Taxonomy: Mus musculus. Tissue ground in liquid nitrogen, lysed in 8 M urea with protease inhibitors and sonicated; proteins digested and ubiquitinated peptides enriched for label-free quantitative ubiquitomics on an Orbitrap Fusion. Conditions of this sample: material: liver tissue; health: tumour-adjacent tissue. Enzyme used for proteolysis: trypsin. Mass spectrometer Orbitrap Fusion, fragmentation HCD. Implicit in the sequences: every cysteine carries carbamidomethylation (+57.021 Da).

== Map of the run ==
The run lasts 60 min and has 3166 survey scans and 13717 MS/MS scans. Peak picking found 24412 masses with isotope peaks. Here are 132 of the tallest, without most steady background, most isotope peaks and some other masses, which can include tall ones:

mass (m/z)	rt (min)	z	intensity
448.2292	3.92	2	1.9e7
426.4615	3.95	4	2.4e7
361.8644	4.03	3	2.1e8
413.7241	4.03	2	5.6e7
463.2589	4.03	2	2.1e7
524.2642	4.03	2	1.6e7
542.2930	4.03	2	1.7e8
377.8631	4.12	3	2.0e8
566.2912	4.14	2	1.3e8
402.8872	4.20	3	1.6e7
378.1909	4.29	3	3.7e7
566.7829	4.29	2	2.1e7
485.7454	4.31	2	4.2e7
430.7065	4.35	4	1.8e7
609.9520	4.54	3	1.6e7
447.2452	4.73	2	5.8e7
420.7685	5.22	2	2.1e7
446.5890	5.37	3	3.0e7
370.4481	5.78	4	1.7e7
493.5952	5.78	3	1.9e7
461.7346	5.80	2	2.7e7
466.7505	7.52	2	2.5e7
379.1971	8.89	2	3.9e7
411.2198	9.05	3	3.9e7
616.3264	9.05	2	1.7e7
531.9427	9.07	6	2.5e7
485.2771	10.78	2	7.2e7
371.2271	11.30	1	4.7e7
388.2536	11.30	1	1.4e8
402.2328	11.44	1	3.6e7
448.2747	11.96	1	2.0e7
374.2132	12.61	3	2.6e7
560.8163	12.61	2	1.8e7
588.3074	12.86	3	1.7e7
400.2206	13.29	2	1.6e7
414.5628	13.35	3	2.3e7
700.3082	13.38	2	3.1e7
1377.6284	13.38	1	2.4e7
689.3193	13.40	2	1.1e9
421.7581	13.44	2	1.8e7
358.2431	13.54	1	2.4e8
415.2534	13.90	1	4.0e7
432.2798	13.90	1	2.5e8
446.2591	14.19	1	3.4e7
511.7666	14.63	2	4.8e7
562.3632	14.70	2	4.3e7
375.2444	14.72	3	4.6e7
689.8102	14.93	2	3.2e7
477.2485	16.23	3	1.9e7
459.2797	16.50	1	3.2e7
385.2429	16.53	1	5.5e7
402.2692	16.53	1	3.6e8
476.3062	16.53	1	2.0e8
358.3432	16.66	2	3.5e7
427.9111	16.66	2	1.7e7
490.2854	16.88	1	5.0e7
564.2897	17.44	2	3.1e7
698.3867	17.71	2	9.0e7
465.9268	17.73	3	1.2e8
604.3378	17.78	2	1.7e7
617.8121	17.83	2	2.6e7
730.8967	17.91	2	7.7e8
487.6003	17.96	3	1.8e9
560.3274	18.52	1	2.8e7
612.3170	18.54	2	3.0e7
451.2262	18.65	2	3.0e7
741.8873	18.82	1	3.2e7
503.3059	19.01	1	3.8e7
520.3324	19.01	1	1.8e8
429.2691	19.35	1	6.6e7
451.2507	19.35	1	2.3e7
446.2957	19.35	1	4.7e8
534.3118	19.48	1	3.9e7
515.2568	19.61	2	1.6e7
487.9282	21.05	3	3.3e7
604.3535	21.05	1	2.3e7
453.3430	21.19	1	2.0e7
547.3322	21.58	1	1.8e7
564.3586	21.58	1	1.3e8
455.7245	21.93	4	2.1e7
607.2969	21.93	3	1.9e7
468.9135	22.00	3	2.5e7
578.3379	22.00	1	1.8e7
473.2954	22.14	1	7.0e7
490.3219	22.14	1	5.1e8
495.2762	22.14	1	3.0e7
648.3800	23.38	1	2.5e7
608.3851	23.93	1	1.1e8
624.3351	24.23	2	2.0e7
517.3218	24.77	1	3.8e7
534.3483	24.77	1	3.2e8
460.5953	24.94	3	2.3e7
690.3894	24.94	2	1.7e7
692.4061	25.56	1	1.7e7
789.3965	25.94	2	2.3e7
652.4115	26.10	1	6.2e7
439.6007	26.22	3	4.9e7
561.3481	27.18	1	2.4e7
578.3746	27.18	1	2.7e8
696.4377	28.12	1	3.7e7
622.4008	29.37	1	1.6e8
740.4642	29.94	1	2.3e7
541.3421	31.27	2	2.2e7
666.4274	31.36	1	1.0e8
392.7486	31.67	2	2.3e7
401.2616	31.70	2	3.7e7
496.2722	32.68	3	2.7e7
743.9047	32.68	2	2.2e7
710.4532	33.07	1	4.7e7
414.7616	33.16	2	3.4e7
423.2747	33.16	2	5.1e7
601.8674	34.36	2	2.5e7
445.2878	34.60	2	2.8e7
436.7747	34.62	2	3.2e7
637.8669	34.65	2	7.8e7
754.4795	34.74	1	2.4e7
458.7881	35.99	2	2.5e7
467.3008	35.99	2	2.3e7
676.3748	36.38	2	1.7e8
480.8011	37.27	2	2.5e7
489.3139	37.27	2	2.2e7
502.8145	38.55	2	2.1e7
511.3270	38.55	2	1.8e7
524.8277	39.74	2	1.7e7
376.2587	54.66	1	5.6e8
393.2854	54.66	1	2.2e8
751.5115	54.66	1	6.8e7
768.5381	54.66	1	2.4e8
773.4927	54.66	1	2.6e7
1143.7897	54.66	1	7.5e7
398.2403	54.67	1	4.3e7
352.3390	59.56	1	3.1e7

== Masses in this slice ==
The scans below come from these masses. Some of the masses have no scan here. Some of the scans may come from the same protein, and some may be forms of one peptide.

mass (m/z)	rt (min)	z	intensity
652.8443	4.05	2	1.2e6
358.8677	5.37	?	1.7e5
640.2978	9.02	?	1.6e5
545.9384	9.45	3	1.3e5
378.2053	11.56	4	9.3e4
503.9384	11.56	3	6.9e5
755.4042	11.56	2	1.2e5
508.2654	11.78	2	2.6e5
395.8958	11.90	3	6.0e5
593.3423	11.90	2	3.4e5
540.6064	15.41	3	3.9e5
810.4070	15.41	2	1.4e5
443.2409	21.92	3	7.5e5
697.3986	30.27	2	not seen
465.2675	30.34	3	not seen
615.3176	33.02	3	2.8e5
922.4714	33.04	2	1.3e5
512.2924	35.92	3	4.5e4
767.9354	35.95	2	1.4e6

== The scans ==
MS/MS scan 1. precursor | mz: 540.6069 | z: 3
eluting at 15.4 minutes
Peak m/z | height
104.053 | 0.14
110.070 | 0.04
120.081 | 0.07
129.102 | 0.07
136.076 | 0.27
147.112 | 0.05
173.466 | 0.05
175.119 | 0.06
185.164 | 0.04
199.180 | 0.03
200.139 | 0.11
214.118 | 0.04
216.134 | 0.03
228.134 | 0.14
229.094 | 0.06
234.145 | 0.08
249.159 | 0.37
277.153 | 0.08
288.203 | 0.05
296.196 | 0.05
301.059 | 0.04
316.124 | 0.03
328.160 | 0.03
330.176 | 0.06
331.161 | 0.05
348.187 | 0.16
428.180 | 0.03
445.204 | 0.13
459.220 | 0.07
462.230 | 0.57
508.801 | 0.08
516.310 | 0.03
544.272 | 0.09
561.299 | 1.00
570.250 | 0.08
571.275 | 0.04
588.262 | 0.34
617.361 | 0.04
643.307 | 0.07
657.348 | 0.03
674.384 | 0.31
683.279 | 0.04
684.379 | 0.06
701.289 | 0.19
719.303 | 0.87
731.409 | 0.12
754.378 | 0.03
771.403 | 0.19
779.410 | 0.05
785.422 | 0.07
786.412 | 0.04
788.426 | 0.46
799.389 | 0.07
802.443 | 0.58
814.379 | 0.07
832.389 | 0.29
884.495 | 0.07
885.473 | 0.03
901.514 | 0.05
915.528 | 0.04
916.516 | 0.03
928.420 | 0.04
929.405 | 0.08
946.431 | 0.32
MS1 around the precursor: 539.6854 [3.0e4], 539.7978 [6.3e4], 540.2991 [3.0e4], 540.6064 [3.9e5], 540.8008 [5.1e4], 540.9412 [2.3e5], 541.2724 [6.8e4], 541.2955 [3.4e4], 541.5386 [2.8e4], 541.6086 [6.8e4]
Explained peaks:
M immonium 104.053
y1-H2O 129.102
y1 147.112
internal-LN-CO 200.139
internal-VN 214.118
y2-H2O 216.134
internal-LN 228.134
internal-NN 229.094
y2 234.145
internal-NNS 316.124
internal-VNN 328.160
b2 330.176
y3-NH3 331.161
y3 348.187
y4-NH3 445.204
b3 459.220
y4 462.230
y5-NH3 544.272
y5 561.299
b4-H2O 570.250
b4 588.262
y6 674.384
b5-H2O 701.289
b5 719.303
y7-NH3 771.403
y7 788.426
b6-H2O 814.379
b6 832.389
y8 901.514
b7-H2O 928.420
b7-NH3 929.405
b7 946.431
Candidate peptides:
- K[+114.0429]SEEMLNIVNNSK | 99%
Further peaks fit a co-eluting peptide: YIANTVELR/2 at m/z 539.80, with y1 175.119, b2 277.153, y2 288.203, y5 617.361, y6 731.409, y7 802.443, y8 915.528

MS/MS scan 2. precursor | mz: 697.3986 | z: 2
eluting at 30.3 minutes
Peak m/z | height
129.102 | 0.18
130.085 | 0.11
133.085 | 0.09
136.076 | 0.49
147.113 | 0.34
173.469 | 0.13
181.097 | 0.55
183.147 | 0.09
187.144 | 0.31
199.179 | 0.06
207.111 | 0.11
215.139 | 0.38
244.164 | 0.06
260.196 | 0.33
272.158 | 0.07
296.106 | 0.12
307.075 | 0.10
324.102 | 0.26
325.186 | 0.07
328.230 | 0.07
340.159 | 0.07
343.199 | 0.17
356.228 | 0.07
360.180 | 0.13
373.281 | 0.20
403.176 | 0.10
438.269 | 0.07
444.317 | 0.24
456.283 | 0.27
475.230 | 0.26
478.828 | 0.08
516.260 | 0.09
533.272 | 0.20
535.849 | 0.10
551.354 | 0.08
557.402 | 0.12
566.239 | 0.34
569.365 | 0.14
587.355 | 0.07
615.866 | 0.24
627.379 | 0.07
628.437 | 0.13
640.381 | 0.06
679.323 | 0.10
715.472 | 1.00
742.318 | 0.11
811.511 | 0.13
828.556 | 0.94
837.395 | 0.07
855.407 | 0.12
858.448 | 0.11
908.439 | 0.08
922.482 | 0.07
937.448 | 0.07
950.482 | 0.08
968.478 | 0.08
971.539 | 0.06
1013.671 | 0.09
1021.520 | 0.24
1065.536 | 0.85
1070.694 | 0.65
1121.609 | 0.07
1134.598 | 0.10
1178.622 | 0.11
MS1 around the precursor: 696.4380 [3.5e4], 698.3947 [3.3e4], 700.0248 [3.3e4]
Explained peaks:
y1-H2O 129.102
y1-NH3 130.085
Y immonium 136.076
y1 147.113
y2 260.196
internal-ISA 272.158
a2 296.106
b2 324.102
internal-SALA 343.199
internal-K[+114.0429]I 356.228
y3 373.281
internal-CK[+114.0429] 403.176
y4 444.317
internal-CK[+114.0429]I 516.260
y9²⁺ 535.849
y5 557.402
b3 566.239
y10²⁺ 615.866
y6 628.437
b4 679.323
y7 715.472
y8 828.556
b6 837.395
a7 922.482
b7 950.482
b8 1021.520
y9 1070.694
b9 1134.598
Candidate peptides:
- YCK[+114.0429]ISALALLK | 99%

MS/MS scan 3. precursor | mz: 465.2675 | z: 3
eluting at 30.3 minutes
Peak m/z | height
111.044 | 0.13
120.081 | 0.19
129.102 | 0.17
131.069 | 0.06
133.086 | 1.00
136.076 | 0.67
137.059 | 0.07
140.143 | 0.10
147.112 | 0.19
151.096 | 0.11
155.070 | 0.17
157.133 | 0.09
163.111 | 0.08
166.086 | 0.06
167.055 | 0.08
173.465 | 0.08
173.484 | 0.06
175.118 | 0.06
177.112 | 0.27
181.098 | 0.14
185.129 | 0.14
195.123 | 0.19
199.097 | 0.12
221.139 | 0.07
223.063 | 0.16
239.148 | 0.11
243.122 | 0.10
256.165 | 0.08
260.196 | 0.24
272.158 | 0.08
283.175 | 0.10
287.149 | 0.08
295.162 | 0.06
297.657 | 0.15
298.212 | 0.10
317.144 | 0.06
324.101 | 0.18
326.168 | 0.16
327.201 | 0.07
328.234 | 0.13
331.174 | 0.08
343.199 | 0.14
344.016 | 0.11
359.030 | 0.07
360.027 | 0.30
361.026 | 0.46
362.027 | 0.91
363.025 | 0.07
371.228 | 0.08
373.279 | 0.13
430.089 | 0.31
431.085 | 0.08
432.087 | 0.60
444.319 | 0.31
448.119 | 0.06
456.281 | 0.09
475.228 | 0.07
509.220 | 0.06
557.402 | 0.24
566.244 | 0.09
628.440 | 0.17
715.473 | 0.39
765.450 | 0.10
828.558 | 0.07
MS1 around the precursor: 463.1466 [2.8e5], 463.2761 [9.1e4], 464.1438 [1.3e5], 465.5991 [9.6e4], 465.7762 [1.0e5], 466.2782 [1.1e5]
The same neutral mass as scan 2, in a different charge state and at about the same time. The peaks in common include scan 2's y1, y2, y3, y4, y5, y6, y7 and y8.
Explained peaks:
y1-H2O 129.102
Y immonium 136.076
y1 147.112
internal-ALA 256.165
y2 260.196
internal-ISA 272.158
internal-LAL 298.212
b2 324.101
internal-SALA 343.199
y3 373.279
y4 444.319
y5 557.402
b3 566.244
y6 628.440
y7 715.473
y8 828.558
Candidate peptides:
- YCK[+114.0429]ISALALLK | 99%

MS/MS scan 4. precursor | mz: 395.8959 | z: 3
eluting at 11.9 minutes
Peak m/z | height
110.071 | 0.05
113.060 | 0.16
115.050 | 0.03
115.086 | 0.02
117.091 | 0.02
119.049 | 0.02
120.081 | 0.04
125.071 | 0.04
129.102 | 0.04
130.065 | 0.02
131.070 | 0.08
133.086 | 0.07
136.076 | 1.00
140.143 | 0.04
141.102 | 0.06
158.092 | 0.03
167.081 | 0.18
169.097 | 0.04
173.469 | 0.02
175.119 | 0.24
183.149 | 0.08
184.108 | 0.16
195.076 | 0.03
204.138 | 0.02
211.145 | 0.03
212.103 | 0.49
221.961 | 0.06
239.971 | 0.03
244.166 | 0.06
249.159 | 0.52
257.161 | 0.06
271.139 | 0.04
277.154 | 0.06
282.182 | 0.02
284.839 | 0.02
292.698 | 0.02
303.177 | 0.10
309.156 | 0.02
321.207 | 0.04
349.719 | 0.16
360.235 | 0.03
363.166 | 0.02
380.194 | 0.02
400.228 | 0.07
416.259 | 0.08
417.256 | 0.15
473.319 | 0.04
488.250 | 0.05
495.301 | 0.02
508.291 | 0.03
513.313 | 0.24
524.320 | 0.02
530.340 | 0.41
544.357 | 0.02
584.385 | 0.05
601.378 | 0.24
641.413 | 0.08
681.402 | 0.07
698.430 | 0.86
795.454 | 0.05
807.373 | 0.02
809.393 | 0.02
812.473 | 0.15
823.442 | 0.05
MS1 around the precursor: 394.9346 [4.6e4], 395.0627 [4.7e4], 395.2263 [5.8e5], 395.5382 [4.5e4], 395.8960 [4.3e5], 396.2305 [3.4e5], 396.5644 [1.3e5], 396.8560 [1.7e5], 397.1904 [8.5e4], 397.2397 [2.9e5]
Explained peaks:
Y immonium 136.076
internal-PA-CO 141.102
y1-NH3 158.092
internal-PA 169.097
y1 175.119
internal-LP-CO 183.149
internal-PN-CO 184.108
internal-LP 211.145
internal-PN 212.103
a2 249.159
y3-NH3²⁺ 257.161
b2 277.154
internal-PAL 282.182
internal-PNP 309.156
y5²⁺ 349.719
internal-PNPA 380.194
y2-NH3 400.228
y2 417.256
b4 488.250
y3-NH3 513.313
internal-PALK[+114.0429] 524.320
y3 530.340
y4 601.378
y5-NH3 681.402
y5 698.430
y6 812.473
Candidate peptides:
- YLPNPALK[+114.0429]R | 99%

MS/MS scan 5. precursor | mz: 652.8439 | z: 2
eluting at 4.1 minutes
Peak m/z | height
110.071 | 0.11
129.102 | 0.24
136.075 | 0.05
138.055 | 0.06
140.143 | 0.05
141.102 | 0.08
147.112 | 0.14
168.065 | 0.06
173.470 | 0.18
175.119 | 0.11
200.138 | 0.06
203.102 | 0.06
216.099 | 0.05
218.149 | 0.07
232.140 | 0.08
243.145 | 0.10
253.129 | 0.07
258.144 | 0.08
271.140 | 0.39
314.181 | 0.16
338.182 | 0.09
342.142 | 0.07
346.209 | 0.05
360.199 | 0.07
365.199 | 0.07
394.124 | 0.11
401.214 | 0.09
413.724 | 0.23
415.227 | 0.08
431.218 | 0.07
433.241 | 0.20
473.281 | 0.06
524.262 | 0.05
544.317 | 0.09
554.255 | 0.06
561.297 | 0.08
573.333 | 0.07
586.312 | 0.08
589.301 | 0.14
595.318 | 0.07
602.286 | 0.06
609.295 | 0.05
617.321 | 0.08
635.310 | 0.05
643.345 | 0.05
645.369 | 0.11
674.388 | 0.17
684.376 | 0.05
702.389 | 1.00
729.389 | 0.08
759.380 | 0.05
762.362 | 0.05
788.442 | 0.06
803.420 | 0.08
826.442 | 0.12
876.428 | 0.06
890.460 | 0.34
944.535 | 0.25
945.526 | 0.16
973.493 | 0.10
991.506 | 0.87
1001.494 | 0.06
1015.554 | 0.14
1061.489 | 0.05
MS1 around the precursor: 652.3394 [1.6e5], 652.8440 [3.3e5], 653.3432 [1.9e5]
Explained peaks:
y1-H2O 129.102
y1 147.112
y2-H2O 200.138
y2 218.149
b2 314.181
y3 346.209
b3 415.227
y4 433.241
y5 561.297
y10²⁺ 617.321
y6 674.388
y7 803.420
y8 890.460
y9-H2O 973.493
y9 991.506
Candidate peptides:
- AK[+114.0429]TSEIQSQAK | 99%

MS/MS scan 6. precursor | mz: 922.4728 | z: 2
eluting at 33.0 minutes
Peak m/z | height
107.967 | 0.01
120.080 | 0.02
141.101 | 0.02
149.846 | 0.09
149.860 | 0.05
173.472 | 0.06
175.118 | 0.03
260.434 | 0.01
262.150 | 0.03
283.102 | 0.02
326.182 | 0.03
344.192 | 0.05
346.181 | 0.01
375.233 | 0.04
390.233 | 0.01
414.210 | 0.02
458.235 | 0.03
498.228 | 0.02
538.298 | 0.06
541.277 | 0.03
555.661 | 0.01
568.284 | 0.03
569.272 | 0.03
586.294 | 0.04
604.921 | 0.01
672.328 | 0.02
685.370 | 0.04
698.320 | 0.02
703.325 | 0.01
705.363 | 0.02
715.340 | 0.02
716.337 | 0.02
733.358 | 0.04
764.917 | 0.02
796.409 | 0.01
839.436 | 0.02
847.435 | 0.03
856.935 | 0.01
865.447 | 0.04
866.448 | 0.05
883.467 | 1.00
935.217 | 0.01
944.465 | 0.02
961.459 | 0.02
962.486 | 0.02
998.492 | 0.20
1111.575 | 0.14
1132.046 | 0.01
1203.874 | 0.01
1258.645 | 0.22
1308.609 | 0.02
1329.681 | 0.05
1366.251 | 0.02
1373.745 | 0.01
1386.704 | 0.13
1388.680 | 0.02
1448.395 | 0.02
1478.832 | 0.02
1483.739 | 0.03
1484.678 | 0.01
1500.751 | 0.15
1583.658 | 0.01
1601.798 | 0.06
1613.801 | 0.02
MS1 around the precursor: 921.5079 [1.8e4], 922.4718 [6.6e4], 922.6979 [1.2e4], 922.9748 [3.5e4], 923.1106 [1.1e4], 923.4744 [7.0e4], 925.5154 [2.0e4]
Explained peaks:
F immonium 120.080
y1 175.118
y2 262.150
b2-H2O 326.182
b2 344.192
y3 375.233
b3 458.235
b4-NH3 498.228
y4 538.298
b5-H2O 568.284
b5-NH3 569.272
b5 586.294
y5 685.370
a6 705.363
b6-NH3 716.337
b6 733.358
y7-H2O 865.447
y7-NH3 866.448
y7 883.467
b8 961.459
y8 998.492
y9 1111.575
y10 1258.645
y11 1329.681
y12 1386.704
y13 1500.751
y14 1601.798
Candidate peptides:
- K[+114.0429]TNGAFIDPTFYLSR | 99%

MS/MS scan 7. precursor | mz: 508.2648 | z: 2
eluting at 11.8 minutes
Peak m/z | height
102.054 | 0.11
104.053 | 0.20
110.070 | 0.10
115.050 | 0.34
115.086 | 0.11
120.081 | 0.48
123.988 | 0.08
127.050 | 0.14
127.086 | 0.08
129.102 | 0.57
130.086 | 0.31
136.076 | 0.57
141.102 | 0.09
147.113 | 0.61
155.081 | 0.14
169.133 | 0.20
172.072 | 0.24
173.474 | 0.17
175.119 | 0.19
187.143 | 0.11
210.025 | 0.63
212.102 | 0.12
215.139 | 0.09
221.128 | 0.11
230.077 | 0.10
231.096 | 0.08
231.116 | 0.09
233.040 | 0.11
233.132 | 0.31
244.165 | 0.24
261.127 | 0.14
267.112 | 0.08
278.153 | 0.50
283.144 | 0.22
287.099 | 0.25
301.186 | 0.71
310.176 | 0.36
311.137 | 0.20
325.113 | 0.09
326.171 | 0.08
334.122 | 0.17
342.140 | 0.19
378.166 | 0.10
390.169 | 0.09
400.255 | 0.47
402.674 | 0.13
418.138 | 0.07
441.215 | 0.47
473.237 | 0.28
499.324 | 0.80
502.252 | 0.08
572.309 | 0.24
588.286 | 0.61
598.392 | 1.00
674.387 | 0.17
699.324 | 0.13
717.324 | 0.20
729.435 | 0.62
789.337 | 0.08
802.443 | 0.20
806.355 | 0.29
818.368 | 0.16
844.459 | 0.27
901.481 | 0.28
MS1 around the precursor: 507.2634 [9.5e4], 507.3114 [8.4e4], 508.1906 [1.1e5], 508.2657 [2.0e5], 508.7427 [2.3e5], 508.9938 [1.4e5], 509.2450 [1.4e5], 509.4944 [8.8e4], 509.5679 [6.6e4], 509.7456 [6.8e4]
Explained peaks:
M immonium 104.053
b2 115.050
y1-H2O 129.102
y1-NH3 130.086
y1 147.113
b3 172.072
internal-GGD 230.077
y2 244.165
b4 287.099
y3 301.186
y4 400.255
b5 418.138
y5 499.324
y6 598.392
y7 729.435
y8 844.459
y9 901.481
Candidate peptides:
- GGGDMVVVGPK | 99%

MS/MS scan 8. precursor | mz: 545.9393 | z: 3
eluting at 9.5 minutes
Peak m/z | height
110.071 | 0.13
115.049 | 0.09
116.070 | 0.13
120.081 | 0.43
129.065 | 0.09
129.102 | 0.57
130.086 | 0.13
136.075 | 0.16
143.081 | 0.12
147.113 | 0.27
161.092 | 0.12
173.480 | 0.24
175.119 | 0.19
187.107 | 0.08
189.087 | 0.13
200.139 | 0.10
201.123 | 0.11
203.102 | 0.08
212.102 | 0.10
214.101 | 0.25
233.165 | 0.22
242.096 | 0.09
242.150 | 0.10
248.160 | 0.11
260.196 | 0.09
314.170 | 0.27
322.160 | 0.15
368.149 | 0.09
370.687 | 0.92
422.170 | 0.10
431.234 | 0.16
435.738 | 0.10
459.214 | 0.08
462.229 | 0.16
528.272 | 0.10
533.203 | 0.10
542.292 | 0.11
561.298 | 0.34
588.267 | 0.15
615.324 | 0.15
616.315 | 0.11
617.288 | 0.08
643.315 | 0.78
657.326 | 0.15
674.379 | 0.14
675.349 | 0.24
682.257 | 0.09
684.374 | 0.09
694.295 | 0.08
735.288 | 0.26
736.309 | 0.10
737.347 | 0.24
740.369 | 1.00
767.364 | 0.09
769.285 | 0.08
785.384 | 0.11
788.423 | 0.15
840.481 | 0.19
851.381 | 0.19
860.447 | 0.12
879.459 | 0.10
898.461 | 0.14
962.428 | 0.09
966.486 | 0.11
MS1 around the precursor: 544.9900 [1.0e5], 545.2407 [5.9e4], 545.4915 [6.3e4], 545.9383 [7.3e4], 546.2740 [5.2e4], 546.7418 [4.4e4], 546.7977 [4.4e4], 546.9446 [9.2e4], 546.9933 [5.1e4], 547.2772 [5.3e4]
Relative to scan 1, this peptide measures about 16.00 Da heavier. Shared peaks include that scan's b3, b4, y1, y4, y5, y6 and y7. Shifted by that mass: that scan's b5 to 735.288, b7 to 962.428.
Explained peaks:
y1-H2O 129.102
y1-NH3 130.086
y1 147.113
b5²⁺ 368.149
b3 459.214
y4 462.229
y5 561.298
b4 588.267
y6 674.379
b5 735.288
y7 788.423
b7 962.428
Candidate peptides:
- K[+114.0429]SEEM[+15.9949]LNIVNNSK | 99%

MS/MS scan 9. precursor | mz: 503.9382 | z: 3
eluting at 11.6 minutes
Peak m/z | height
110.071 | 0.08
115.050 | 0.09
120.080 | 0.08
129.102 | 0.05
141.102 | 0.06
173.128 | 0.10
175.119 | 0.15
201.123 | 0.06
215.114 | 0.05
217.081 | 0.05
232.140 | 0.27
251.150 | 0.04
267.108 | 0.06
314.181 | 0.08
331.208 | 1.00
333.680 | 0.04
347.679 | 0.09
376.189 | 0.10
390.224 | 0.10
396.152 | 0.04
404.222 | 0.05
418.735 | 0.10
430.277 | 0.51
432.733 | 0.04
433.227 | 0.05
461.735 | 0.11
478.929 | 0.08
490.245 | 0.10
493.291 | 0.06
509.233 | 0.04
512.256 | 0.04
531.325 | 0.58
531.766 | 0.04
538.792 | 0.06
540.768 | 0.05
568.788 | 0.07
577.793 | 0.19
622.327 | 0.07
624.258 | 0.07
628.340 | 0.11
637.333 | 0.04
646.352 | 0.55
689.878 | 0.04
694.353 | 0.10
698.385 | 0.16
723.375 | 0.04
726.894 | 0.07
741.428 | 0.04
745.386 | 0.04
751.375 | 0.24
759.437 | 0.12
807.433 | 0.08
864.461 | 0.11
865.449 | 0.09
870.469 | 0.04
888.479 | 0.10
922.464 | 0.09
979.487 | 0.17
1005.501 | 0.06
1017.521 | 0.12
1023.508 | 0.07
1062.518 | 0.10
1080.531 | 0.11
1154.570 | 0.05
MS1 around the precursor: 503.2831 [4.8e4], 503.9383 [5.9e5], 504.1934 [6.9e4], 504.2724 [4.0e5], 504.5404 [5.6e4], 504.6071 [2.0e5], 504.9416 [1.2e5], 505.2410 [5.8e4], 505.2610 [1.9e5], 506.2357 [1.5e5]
Explained peaks:
H immonium 110.071
internal-TV-CO 173.128
y1 175.119
internal-TV 201.123
y2-NH3 215.114
internal-DT 217.081
y2 232.140
internal-IH 251.150
internal-HE 267.108
y3-NH3 314.181
y3 331.208
b5²⁺ 376.189
internal-HEE 396.152
y4 430.277
b6²⁺ 432.733
b7²⁺ 490.245
b3 493.291
internal-IHEE 509.233
y5 531.325
b8-H2O²⁺ 531.766
b8²⁺ 540.768
y10-H2O²⁺ 568.788
y10²⁺ 577.793
b4 622.327
y6-H2O 628.340
y6 646.352
a5 723.375
y7-H2O 741.428
b5 751.375
y7 759.437
b6 864.461
y8-H2O 870.469
y8 888.479
b7 979.487
y9 1017.521
b8-H2O 1062.518
b8 1080.531
y10 1154.570
Candidate peptides:
- K[+114.0429]IHEELDTVVGR | 99%

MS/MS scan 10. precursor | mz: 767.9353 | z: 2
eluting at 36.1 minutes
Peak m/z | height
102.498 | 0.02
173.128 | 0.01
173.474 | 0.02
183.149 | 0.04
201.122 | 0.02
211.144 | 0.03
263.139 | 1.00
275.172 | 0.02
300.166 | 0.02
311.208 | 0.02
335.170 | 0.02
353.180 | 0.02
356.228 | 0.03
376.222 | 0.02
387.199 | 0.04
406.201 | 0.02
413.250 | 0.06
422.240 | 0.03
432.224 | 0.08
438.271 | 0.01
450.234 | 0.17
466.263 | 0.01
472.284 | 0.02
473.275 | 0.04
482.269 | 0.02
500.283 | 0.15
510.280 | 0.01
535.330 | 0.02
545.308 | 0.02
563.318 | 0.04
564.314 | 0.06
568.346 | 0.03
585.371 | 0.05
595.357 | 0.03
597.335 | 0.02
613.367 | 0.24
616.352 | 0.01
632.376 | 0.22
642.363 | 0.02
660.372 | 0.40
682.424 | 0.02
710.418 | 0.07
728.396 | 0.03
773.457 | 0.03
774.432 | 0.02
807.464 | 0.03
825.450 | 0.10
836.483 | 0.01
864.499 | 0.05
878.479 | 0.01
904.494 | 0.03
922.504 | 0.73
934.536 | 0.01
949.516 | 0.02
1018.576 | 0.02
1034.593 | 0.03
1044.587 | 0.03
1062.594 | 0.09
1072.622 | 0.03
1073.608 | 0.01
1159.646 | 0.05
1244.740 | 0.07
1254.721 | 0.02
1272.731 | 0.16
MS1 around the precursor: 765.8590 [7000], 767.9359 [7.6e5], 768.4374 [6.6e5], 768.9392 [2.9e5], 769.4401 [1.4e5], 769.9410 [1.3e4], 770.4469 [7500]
Explained peaks:
a2 173.128
internal-LP-CO 183.149
b2 201.122
internal-LP 211.144
y2 263.139
internal-GK[+114.0429] 300.166
internal-PGPT 353.180
internal-K[+114.0429]L 356.228
y3 376.222
internal-SGK[+114.0429] 387.199
internal-GK[+114.0429]L 413.250
internal-PPGPT 450.234
a4 472.284
y4 473.275
b4-H2O 482.269
b4 500.283
internal-PGPTPL 563.318
a5 585.371
b5-H2O 595.357
b5 613.367
a6 682.424
b6 710.418
y7 728.396
b7 807.464
y8 825.450
b8 864.499
y9-H2O 904.494
y9 922.504
a10 1034.593
b10-H2O 1044.587
b10 1062.594
b11 1159.646
a12 1244.740
b12-H2O 1254.721
b12 1272.731
Candidate peptides:
- LSGK[+114.0429]LPPGPTPLPF | 99%

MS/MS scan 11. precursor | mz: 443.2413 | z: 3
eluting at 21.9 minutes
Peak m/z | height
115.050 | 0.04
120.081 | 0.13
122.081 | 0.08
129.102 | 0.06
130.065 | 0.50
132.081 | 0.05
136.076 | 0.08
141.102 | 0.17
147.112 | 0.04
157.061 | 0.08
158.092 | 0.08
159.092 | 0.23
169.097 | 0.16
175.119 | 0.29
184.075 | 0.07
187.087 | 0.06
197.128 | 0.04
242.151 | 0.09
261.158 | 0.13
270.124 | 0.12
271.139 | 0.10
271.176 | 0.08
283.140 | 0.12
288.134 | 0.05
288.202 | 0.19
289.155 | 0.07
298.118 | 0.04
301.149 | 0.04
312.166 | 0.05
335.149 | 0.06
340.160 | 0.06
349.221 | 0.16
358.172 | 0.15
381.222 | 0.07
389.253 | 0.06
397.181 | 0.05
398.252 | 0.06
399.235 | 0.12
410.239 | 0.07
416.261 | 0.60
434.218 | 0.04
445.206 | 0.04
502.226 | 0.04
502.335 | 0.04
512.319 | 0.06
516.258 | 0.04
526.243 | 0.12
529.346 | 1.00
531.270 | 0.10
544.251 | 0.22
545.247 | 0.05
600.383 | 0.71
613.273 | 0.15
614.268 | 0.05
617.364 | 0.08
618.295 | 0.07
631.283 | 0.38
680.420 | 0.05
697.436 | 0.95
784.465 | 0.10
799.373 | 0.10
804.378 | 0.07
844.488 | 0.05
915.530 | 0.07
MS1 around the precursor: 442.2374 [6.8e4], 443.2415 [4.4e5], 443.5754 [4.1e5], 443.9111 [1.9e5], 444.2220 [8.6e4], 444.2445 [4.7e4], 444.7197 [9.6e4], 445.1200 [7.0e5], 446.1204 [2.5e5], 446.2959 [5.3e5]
Explained peaks:
internal-PA-CO 141.102
y1-NH3 158.092
W immonium 159.092
internal-PA 169.097
y1 175.119
internal-LQ 242.151
y2-NH3 271.176
y2 288.202
b2-H2O 340.160
y6²⁺ 349.221
b2 358.172
y3-H2O 398.252
y3-NH3 399.235
internal-PALQ 410.239
y3 416.261
y4-NH3 512.319
a3 516.258
b3-H2O 526.243
y4 529.346
b3 544.251
y5 600.383
b4-H2O 613.273
b4 631.283
y6 697.436
y7 784.465
b6 799.373
Candidate peptides:
- DK[+114.0429]WSPALQIR | 99%

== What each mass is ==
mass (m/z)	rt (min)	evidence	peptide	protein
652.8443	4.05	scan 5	AK[+114.0429]TSEIQSQAK	Apoa2
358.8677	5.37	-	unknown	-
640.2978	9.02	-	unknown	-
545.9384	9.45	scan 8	K[+114.0429]SEEM[+15.9949]LNIVNNSK	Cyp1a2
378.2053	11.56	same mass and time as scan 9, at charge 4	K[+114.0429]IHEELDTVVGR	Cyp1a2
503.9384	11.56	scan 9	K[+114.0429]IHEELDTVVGR	Cyp1a2
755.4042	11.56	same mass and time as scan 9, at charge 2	K[+114.0429]IHEELDTVVGR	Cyp1a2
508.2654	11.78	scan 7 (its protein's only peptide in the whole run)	GGGDMVVVGPK	Tdrkh (rests on one peptide)
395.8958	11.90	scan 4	YLPNPALK[+114.0429]R	Cyp1a2
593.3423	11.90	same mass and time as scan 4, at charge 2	YLPNPALK[+114.0429]R	Cyp1a2
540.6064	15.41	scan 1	K[+114.0429]SEEMLNIVNNSK	Cyp1a2
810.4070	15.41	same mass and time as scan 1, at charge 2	K[+114.0429]SEEMLNIVNNSK	Cyp1a2
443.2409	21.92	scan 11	DK[+114.0429]WSPALQIR	Ube2n
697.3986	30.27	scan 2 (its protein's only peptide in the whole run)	YCK[+114.0429]ISALALLK	Cops5 (rests on one peptide)
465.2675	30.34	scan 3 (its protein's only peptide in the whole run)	YCK[+114.0429]ISALALLK	Cops5 (rests on one peptide)
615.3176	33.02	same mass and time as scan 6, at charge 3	K[+114.0429]TNGAFIDPTFYLSR	Cyp2a4 (or a close relative)
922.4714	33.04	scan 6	K[+114.0429]TNGAFIDPTFYLSR	Cyp2a4 (or a close relative)
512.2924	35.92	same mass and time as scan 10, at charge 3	LSGK[+114.0429]LPPGPTPLPF	Cyp2a4 (or a close relative)
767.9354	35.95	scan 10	LSGK[+114.0429]LPPGPTPLPF	Cyp2a4 (or a close relative)

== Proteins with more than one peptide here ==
- Scans 1, 4, 8 and 9: 3 peptides of Cytochrome P450 1A2 (Cyp1a2, P00186). These scans cover residues 211-223, 243-251 and 340-351 of its 513 residues.
- Scans 6 and 10: 2 peptides of Cytochrome P450 2A4 (Cyp2a4, P15392). These scans cover residues 29-42 and 162-176 of its 494 residues. Each could also come from a close relative.